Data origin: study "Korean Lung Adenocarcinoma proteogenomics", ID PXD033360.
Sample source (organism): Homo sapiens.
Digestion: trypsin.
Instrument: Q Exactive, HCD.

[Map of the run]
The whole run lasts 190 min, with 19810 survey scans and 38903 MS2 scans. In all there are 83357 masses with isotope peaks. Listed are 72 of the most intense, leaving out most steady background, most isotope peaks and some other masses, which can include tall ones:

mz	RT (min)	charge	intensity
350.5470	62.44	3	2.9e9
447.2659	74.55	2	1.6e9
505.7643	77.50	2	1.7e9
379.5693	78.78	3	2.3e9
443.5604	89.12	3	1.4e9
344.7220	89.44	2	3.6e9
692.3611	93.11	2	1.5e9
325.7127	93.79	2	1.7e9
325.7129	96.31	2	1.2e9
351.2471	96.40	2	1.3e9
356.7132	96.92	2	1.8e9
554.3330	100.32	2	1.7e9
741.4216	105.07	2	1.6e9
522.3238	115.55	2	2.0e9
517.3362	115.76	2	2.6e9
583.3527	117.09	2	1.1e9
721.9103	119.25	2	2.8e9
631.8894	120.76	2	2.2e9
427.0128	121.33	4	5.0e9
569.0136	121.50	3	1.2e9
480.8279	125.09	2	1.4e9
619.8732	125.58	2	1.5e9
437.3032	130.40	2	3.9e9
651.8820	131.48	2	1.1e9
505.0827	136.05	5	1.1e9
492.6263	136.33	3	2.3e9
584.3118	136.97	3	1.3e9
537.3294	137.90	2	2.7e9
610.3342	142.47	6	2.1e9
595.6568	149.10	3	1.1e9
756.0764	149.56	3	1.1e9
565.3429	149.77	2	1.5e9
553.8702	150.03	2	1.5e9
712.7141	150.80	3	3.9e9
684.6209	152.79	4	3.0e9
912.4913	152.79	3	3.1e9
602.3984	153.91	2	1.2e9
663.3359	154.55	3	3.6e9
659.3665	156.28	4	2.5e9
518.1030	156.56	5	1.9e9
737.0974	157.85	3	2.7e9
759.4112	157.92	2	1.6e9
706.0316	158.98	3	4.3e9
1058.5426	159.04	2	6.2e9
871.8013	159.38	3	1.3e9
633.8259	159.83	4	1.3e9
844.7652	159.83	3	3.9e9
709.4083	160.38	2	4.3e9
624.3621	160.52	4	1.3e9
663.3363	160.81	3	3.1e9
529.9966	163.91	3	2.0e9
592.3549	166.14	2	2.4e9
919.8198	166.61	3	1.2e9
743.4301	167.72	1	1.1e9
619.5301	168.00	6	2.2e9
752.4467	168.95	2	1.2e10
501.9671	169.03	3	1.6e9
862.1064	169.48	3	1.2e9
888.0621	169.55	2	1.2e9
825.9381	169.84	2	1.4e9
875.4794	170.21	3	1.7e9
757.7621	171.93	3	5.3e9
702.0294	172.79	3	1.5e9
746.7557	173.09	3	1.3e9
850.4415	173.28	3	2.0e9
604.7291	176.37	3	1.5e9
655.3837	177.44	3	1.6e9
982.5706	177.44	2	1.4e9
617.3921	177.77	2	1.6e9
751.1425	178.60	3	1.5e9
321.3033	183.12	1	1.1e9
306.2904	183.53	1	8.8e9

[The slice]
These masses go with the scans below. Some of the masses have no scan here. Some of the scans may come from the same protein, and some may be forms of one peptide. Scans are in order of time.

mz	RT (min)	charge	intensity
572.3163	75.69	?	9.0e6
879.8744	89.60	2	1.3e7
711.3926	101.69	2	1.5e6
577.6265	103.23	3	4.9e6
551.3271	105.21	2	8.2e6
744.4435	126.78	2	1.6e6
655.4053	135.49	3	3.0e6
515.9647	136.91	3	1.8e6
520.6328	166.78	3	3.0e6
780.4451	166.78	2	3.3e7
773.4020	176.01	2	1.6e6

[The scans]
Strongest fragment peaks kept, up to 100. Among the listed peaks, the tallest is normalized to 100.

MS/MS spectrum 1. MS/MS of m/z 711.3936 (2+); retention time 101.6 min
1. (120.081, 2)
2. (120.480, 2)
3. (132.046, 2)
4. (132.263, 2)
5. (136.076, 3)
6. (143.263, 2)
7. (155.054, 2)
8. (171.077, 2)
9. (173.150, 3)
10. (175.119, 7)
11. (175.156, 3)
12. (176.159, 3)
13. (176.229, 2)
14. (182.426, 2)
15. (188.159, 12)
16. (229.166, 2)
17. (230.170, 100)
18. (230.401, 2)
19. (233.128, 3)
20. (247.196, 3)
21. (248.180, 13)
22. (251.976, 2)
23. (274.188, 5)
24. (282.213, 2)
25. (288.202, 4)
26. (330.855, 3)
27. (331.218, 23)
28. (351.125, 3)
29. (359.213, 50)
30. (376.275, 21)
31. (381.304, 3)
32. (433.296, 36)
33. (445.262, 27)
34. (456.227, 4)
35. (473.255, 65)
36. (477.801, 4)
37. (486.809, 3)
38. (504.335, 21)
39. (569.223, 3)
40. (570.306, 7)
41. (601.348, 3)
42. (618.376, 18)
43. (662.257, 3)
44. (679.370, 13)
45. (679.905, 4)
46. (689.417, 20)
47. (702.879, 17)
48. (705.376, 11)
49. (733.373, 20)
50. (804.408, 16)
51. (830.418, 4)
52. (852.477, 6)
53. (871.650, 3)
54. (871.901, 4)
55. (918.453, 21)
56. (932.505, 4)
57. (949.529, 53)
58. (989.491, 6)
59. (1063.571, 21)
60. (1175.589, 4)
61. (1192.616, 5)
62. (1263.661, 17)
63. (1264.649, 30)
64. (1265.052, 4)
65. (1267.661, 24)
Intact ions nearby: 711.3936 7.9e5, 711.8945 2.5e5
Best hit: [+229.1629]-ENPYANAGK[+229.1629]
Reliability: almost certain, 99%
Peaks accounted for: imm(Y) 136.076 | intact tag 230.170 | a1 331.218 | b1 359.213 | y1 376.275 | y2 433.296 | a2 445.262 | b2-17 456.227 | b2 473.255 | y3 504.335 | b3 570.306 | y4-17 601.348 | y4 618.376 | y5 689.417 | parent-17^2 702.879 | a4 705.376 | b4 733.373 | b5 804.408 | y6 852.477 | b6 918.453 | y7-17 932.505 | y7 949.529 | b7 989.491 | y8 1063.571

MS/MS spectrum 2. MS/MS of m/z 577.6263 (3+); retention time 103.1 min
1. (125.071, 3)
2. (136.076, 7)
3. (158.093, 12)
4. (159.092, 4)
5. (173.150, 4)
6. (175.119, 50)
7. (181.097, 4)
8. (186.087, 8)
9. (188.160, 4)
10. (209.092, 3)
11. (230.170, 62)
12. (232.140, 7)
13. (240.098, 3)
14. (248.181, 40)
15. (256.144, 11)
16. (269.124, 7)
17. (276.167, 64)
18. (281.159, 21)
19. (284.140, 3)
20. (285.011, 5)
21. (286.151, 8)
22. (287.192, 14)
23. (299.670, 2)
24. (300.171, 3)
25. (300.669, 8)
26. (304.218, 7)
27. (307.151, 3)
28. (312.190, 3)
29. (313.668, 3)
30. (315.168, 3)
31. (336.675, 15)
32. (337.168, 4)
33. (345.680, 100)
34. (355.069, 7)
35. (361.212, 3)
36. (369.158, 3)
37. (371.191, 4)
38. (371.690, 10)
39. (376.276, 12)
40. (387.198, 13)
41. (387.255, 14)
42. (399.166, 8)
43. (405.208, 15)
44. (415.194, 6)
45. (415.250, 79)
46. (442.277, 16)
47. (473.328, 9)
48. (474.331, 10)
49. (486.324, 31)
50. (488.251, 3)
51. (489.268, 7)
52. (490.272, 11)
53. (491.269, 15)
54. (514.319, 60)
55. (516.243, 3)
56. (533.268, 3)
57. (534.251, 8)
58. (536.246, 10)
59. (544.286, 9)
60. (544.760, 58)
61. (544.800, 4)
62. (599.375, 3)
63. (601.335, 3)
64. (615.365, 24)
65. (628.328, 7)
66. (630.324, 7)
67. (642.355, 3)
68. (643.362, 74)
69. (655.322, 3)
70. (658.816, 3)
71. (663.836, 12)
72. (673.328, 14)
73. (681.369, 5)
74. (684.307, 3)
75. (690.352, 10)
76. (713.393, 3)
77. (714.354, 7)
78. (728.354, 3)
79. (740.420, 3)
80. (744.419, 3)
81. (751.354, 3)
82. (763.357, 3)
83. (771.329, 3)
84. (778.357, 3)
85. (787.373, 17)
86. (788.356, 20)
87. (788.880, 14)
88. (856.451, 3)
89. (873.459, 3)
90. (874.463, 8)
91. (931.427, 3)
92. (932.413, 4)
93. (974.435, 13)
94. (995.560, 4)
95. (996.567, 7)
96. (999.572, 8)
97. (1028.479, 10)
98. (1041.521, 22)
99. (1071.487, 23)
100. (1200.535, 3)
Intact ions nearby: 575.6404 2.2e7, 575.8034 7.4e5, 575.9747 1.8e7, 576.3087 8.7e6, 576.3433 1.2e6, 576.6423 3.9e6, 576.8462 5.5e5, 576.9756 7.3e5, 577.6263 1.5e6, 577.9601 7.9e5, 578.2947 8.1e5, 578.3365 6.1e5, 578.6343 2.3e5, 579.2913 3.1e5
Best hit: [+229.1629]-GQVEPWDERETR
Reliability: almost certain, 99%
Peaks accounted for: y1-17 158.093 | imm(W) 159.092 | y1 175.119 | intact tag 230.170 | internal PW-28 256.144 | y2 276.167 | y4^2 281.159 | internal PW 284.140 | internal ER 286.151 | b1 287.192 | y5-18^2 336.675 | y5-17^2 337.168 | y5^2 345.680 | y3-18 387.198 | a2 387.255 | internal PWD 399.166 | y3 405.208 | internal ERE 415.194 | b2 415.250 | a3 486.324 | b3 514.319 | internal ERET 516.243 | y8-17^2 536.246 | y4-17 544.286 | y8^2 544.760 | a4 615.365 | b4 643.362 | b9-17^2 655.322 | y10^2 658.816 | b9^2 663.836 | y5-17 673.328 | internal PWDER 684.307 | y5 690.352 | b10^2 728.354 | b5 740.420 | y6-18 787.373 | y6-17 788.356 | y7-17 974.435 | b7 1041.521 | y8-17 1071.487 | y9-17 1200.535

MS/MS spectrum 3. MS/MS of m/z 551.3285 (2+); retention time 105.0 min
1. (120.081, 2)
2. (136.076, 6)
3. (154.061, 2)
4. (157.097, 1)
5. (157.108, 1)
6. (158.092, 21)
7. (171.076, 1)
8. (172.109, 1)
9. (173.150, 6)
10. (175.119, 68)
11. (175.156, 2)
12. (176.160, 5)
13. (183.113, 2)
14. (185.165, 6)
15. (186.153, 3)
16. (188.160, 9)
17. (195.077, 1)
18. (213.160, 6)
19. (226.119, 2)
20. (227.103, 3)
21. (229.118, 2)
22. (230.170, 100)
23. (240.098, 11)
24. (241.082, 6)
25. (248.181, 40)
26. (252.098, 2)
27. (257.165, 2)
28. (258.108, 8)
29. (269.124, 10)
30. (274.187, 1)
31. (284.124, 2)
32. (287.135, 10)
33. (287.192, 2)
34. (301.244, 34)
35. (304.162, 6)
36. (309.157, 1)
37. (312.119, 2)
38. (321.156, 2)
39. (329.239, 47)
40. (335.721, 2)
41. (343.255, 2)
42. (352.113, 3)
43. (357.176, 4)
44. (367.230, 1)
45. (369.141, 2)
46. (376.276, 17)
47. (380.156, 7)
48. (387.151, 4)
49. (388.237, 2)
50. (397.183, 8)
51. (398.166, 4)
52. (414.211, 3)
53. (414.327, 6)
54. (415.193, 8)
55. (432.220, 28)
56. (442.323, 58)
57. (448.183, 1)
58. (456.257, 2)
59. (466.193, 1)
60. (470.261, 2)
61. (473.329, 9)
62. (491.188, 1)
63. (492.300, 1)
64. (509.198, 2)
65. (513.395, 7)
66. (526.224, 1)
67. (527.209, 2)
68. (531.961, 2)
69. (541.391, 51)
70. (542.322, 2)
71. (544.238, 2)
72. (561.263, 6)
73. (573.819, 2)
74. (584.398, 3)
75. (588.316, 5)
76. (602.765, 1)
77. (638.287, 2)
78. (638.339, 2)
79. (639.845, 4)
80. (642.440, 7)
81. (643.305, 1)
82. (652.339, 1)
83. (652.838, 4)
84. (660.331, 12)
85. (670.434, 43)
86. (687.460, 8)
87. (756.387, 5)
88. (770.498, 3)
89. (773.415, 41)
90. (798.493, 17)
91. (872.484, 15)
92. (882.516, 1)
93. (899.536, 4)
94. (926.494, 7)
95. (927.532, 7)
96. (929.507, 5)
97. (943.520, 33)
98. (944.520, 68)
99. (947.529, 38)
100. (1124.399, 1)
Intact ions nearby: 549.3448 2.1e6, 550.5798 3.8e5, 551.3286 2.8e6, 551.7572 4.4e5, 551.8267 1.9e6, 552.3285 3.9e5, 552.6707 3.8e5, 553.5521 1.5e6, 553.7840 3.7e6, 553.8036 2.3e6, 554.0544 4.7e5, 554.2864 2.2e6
Best hit: [+229.1629]-VLVEQER
Reliability: almost certain, 99%
Peaks accounted for: y1-18 157.108 | y1-17 158.092 | y1 175.119 | internal LV-28 185.165 | internal LV 213.160 | internal VE 229.118 | intact tag 230.170 | internal EQ-18 240.098 | internal EQ 258.108 | y2-17 287.135 | a1 301.244 | y2 304.162 | b1 329.239 | internal VEQ 357.176 | internal EQE-18 369.141 | internal EQE 387.151 | y3-18 414.211 | a2 414.327 | y3-17 415.193 | y3 432.220 | b2 442.323 | internal LVEQ 470.261 | a3 513.395 | b3 541.391 | parent-18^2 542.322 | y4-17 544.238 | y4 561.263 | a4 642.440 | y5-17 643.305 | y5 660.331 | b4 670.434 | y6-17 756.387 | a5 770.498 | y6 773.415 | b5 798.493 | a6 899.536 | b6 927.532

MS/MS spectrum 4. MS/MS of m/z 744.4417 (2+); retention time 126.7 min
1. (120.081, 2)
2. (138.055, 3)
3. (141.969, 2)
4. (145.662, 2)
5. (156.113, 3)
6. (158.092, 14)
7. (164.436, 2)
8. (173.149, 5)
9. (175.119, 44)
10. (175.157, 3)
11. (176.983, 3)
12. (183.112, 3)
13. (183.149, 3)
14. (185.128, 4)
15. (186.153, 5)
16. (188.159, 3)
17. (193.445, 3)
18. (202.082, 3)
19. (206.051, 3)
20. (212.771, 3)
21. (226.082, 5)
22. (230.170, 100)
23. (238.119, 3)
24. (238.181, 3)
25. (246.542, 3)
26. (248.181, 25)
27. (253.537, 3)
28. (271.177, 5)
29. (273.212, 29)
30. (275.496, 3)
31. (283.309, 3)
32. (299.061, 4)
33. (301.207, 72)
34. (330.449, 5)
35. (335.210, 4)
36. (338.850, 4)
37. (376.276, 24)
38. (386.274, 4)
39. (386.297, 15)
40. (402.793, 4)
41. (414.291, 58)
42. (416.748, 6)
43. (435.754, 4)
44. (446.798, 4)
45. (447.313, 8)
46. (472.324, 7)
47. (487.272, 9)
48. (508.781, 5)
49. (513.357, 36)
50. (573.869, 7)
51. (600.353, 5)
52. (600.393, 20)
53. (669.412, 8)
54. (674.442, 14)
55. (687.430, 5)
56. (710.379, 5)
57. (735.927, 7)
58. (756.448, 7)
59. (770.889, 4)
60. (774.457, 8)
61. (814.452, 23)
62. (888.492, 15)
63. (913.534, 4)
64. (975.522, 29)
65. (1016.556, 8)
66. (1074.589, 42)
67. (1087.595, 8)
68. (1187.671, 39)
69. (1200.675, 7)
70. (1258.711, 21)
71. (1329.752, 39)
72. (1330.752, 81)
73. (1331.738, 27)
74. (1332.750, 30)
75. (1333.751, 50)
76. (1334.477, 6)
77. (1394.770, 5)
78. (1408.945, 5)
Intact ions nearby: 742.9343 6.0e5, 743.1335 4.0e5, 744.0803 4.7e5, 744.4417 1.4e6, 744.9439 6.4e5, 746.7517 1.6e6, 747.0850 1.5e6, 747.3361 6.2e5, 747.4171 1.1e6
Best hit: [+229.1629]-AIVSSSNQALLR
Reliability: almost certain, 99%
Peaks accounted for: y1-17 158.092 | y1 175.119 | internal AL 185.128 | internal SN 202.082 | intact tag 230.170 | y2-17 271.177 | a1 273.212 | b1 301.207 | a2 386.297 | b2 414.291 | y4 472.324 | b3 513.357 | b4 600.393 | b5-18 669.412 | b5 687.430 | parent-17^2 735.927 | b6-18 756.448 | b6 774.457 | b7 888.492 | y9 975.522 | b8 1016.556 | y10 1074.589 | b9 1087.595 | y11 1187.671 | b10 1200.675

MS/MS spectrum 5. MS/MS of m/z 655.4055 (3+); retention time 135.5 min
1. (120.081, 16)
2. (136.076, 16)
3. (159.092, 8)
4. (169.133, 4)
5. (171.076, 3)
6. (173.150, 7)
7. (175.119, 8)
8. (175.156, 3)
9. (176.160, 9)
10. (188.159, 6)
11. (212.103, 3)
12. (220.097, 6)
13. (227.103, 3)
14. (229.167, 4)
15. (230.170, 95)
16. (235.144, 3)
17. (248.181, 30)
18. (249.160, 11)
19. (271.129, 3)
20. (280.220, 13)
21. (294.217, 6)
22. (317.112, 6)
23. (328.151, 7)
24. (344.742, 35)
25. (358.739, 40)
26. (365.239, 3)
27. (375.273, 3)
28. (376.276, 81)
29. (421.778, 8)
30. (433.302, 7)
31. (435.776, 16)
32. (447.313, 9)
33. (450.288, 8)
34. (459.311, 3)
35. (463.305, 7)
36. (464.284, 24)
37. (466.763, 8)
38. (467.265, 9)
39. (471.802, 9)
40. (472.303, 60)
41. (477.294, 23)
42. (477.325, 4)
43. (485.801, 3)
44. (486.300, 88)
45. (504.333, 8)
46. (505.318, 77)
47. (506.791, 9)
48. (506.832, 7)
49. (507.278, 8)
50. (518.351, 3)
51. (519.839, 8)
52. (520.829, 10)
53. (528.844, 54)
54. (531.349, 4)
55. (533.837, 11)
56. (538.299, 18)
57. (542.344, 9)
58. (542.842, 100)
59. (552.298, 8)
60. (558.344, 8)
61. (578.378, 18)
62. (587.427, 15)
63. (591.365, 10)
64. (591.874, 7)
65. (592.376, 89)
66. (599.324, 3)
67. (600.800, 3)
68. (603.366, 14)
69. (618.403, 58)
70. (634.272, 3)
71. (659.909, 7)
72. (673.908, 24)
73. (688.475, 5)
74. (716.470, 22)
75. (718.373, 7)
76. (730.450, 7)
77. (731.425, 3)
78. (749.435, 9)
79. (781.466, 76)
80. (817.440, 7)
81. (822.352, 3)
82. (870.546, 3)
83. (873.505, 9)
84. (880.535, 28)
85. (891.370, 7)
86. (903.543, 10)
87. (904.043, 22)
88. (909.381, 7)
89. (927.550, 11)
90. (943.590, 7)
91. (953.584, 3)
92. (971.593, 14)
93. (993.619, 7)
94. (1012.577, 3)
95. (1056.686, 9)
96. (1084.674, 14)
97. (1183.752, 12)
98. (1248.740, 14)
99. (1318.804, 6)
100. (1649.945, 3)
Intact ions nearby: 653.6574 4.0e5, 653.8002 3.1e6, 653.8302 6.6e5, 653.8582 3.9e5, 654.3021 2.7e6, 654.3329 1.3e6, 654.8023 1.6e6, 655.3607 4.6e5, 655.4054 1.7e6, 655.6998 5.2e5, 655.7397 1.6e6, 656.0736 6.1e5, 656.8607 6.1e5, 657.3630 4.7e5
Best hit: [+229.1629]-K[+229.1629]EPGTLVYIEK[+229.1629]
Reliability: almost certain, 99%
Peaks accounted for: imm(Y) 136.076 | internal EP 227.103 | intact tag 230.170 | b1^2 294.217 | b2^2 358.739 | y1 376.276 | b4^2 435.776 | b5-18^2 477.294 | b5^2 486.300 | y2 505.318 | b6-18^2 533.837 | b6^2 542.842 | b1 587.427 | b7^2 592.376 | y3 618.403 | b8^2 673.908 | a2 688.475 | b2 716.470 | b9^2 730.450 | y4 781.466 | b4 870.546 | y5 880.535 | b5-18 953.584 | b5 971.593 | y6 993.619 | a6 1056.686 | b6 1084.674 | b7 1183.752 | y9 1248.740

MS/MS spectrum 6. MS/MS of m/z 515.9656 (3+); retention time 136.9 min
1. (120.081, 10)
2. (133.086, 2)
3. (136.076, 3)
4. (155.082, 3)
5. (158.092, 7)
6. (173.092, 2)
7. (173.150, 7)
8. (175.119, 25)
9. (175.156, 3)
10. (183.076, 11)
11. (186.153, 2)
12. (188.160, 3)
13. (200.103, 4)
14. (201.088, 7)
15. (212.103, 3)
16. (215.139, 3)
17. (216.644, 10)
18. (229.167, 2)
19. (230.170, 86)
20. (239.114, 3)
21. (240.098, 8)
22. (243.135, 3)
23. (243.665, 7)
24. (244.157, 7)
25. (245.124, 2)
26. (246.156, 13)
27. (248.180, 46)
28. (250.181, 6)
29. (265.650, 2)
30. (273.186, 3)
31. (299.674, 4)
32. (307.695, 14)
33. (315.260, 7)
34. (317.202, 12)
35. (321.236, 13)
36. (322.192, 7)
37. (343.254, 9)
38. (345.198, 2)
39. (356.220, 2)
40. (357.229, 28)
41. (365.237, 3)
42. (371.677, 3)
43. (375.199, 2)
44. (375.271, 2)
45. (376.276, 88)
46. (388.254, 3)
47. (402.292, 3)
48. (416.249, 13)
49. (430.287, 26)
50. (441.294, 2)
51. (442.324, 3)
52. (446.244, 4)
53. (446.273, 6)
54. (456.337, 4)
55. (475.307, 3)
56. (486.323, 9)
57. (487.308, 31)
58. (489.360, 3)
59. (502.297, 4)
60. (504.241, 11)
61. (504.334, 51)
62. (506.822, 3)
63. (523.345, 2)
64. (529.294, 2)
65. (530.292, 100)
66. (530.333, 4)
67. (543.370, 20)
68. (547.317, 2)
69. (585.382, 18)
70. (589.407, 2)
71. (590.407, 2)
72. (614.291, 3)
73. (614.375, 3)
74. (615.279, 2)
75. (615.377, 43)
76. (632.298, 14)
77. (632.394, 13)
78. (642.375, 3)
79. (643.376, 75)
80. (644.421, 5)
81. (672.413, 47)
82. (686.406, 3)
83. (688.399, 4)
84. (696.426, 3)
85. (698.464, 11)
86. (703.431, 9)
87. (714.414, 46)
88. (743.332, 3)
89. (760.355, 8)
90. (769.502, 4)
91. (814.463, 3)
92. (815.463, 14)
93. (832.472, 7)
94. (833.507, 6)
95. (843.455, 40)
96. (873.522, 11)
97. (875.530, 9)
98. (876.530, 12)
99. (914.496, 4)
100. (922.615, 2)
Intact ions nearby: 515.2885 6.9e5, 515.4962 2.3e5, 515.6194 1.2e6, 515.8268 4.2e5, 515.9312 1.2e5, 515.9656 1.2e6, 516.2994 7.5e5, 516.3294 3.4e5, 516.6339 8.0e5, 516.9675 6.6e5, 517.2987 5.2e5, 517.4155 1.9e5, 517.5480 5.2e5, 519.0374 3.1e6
Best hit: [+229.1629]-WNLAEAQQK[+229.1629]
Reliability: almost certain, 99%
Peaks accounted for: internal AE-28 173.092 | internal AE-18 183.076 | internal AQ 200.103 | internal AE 201.088 | intact tag 230.170 | y2-17^2 244.157 | y1 376.276 | a1 388.254 | b1 416.249 | y2-18 486.323 | y2-17 487.308 | a2 502.297 | y2 504.334 | b2 530.292 | a3 615.377 | y3 632.394 | b3 643.376 | y4-17 686.406 | y4 703.431 | b4 714.414 | y5-18 814.463 | a5 815.463 | y5 832.472 | b5 843.455 | b6 914.496

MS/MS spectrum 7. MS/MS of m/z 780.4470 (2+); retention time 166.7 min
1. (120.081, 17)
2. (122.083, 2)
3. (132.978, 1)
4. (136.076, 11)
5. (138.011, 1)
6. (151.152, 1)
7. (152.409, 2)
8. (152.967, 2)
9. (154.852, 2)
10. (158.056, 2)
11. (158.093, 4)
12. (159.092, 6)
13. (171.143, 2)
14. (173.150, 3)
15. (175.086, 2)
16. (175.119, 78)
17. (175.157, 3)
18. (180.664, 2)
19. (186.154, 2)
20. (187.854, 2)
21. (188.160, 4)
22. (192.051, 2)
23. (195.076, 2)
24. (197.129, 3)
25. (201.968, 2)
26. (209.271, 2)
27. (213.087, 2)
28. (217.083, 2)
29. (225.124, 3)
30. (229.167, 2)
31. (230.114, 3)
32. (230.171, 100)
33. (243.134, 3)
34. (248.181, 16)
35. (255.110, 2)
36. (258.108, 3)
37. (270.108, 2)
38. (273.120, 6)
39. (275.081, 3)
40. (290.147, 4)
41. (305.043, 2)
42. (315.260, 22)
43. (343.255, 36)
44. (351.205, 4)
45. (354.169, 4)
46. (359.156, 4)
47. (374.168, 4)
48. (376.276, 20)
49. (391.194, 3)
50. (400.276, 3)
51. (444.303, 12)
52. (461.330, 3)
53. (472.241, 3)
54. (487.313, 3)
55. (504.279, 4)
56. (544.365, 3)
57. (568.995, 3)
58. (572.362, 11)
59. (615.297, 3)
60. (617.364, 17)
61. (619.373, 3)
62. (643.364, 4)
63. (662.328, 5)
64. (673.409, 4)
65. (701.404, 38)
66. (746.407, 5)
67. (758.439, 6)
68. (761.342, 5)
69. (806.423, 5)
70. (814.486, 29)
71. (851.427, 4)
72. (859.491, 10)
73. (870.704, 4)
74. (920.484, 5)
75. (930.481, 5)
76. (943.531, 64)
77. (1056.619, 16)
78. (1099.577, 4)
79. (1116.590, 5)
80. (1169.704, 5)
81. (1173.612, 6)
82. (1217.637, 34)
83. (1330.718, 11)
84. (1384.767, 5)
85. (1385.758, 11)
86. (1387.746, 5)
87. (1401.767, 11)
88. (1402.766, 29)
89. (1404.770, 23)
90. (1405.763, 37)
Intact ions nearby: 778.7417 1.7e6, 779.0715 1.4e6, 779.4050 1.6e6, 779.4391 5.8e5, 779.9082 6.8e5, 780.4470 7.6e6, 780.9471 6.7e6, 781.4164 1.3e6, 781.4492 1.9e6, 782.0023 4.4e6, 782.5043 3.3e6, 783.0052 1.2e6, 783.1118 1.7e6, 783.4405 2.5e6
Best hit: [+229.1629]-LTQELEILTDR
Reliability: almost certain, 99%
Peaks accounted for: y1-17 158.093 | y1 175.119 | internal TD 217.083 | internal EL-18 225.124 | internal TQ 230.114 | intact tag 230.171 | internal EL 243.134 | internal QE 258.108 | y2-17 273.120 | y2 290.147 | a1 315.260 | b1 343.255 | internal TQE 359.156 | y3-17 374.168 | y3 391.194 | b2 444.303 | internal TQEL 472.241 | y4 504.279 | a3 544.365 | b3 572.362 | y5 617.364 | a4 673.409 | b4 701.404 | y6 746.407 | b5 814.486 | y7 859.491 | b6 943.531 | b7 1056.619 | y9 1116.590 | b8 1169.704 | y10 1217.637

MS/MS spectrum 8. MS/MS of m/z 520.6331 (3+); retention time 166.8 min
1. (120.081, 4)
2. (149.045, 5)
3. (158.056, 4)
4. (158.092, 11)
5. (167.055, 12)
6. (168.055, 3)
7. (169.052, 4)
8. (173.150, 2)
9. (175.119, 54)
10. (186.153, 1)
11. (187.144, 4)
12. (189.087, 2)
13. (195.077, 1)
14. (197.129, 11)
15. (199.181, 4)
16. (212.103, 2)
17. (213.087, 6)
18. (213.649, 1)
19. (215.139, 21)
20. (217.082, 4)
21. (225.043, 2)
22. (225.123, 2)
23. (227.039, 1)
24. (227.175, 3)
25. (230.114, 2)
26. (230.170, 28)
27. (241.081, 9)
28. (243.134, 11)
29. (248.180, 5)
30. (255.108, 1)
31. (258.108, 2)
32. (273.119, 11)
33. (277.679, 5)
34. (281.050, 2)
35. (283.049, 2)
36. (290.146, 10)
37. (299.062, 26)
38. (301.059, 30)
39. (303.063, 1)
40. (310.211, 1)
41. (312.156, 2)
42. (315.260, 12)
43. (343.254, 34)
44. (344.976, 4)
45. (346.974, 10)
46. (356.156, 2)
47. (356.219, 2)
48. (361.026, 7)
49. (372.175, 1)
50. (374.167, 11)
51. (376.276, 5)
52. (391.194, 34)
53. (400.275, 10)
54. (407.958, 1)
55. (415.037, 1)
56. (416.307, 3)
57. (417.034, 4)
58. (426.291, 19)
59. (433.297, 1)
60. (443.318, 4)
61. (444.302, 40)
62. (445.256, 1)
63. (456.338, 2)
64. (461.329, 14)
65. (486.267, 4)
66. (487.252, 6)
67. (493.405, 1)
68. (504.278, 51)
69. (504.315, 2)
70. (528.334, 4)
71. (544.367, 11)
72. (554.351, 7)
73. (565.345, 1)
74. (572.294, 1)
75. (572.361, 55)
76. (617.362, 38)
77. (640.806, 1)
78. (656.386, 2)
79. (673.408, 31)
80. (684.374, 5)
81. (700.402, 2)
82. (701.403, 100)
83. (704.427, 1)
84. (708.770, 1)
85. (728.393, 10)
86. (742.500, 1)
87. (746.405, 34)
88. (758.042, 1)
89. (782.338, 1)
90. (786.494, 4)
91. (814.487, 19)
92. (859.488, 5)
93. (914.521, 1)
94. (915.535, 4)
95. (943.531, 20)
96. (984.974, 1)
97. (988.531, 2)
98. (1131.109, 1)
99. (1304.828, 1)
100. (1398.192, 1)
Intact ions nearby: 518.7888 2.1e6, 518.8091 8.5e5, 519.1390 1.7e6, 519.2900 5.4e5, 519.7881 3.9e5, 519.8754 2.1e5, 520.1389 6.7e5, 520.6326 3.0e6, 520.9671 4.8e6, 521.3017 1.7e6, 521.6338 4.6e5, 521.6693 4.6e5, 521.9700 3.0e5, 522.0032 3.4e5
Same neutral mass as scan 7, at another charge and at about the same time. The peaks in common include that scan's b6, y1, y2, y3, y4, y5, y6 and y7.
Best hit: [+229.1629]-LTQELEILTDR
Reliability: almost certain, 99%
Peaks accounted for: y1-17 158.092 | y1 175.119 | internal LT-28 187.144 | internal TD-28 189.087 | internal LT-18 197.129 | internal IL-28 199.181 | internal TQ-18 212.103 | internal LT 215.139 | internal TD 217.082 | internal EL-18 225.123 | internal IL 227.175 | internal TQ 230.114 | intact tag 230.170 | internal EL 243.134 | internal QE 258.108 | y2-17 273.119 | y2 290.146 | a1 315.260 | b1 343.254 | internal LEI 356.219 | internal ELE 372.175 | y3-17 374.167 | y3 391.194 | a2 416.307 | b2-18 426.291 | b2 444.302 | y4-18 486.267 | y4-17 487.252 | y4 504.278 | a3 544.367 | b3-18 554.351 | b3 572.361 | y5 617.362 | a4 673.408 | b4-17 684.374 | b4 701.403 | y6-18 728.393 | y6 746.405 | a5 786.494 | b5 814.487 | y7 859.488 | a6 915.535 | b6 943.531 | y8 988.531

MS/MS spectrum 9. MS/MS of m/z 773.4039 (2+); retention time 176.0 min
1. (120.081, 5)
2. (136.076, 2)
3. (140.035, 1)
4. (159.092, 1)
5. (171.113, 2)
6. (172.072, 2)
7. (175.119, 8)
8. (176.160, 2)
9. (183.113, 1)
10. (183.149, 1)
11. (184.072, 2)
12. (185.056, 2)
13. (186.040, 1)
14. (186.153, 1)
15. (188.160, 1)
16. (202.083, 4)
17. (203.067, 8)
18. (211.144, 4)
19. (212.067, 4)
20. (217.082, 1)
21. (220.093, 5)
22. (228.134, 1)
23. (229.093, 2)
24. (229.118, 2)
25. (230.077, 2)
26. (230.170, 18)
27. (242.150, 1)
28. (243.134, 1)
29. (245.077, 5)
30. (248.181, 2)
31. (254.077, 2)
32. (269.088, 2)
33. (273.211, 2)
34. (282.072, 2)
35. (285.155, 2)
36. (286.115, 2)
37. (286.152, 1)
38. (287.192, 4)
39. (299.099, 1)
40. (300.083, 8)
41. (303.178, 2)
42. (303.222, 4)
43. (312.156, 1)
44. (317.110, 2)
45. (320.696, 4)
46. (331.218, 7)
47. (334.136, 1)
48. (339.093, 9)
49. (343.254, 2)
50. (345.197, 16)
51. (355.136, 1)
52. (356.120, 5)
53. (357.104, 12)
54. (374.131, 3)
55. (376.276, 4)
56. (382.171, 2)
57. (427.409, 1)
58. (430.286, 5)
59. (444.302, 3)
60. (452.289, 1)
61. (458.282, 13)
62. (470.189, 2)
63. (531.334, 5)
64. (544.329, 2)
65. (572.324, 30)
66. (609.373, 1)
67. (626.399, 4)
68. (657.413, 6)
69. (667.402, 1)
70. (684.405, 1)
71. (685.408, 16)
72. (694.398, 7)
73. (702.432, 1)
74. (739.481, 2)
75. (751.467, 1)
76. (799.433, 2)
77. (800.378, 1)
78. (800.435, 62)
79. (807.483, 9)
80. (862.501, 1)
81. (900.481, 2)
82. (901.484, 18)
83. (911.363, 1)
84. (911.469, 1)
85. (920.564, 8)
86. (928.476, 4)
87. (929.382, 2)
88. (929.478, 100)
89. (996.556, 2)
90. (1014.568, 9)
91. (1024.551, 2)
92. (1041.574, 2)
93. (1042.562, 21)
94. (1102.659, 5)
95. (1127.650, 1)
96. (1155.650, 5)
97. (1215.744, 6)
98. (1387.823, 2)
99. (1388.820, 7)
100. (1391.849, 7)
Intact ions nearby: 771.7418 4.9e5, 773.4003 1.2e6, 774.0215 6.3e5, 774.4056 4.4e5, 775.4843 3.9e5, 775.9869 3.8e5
Best hit: [+229.1629]-DINLDEILGNNS
Reliability: almost certain, 99%
Peaks accounted for: internal LG 171.113 | internal GN 172.072 | y2-18 202.083 | y2-17 203.067 | internal DE-28 217.082 | y2 220.093 | internal IN 228.134 | internal NN 229.093 | internal LD 229.118 | intact tag 230.170 | internal EI 243.134 | internal DE 245.077 | internal LGN 285.155 | internal GNN 286.115 | y3-17 317.110 | y3 334.136 | b1 345.197 | y4-17 374.131 | a2 430.286 | b2 458.282 | a3 544.329 | b3 572.324 | a4 657.413 | b4-18 667.402 | b4 685.408 | b5 800.435 | a6 901.484 | b6-18 911.469 | b6 929.478 | a7 1014.568 | b7-18 1024.551 | b7 1042.562 | a8 1127.650 | b8 1155.650

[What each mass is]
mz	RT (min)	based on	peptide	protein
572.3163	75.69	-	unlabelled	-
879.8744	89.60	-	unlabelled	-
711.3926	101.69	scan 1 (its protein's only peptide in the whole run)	[+229.1629]-ENPYANAGK[+229.1629]	SLU7 (rests on one peptide)
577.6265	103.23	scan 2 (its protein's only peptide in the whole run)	[+229.1629]-GQVEPWDERETR	NID2 (rests on one peptide)
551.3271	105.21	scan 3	[+229.1629]-VLVEQER	KIAA1217
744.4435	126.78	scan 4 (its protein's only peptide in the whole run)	[+229.1629]-AIVSSSNQALLR	ULK3 (rests on one peptide)
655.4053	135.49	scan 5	[+229.1629]-K[+229.1629]EPGTLVYIEK[+229.1629]	KIAA1217
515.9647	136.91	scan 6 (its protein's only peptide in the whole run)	[+229.1629]-WNLAEAQQK[+229.1629]	CDC37L1 (rests on one peptide)
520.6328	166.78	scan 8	[+229.1629]-LTQELEILTDR	GUCY1B1
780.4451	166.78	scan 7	[+229.1629]-LTQELEILTDR	GUCY1B1
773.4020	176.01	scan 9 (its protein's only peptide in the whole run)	[+229.1629]-DINLDEILGNNS	MAML2 (rests on one peptide)

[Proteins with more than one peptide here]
- Scans 3 and 5: 2 peptides of Sickle tail protein homolog (KIAA1217, Q5T5P2). These scans cover residues 513-523 and 705-711 of its 1943 residues.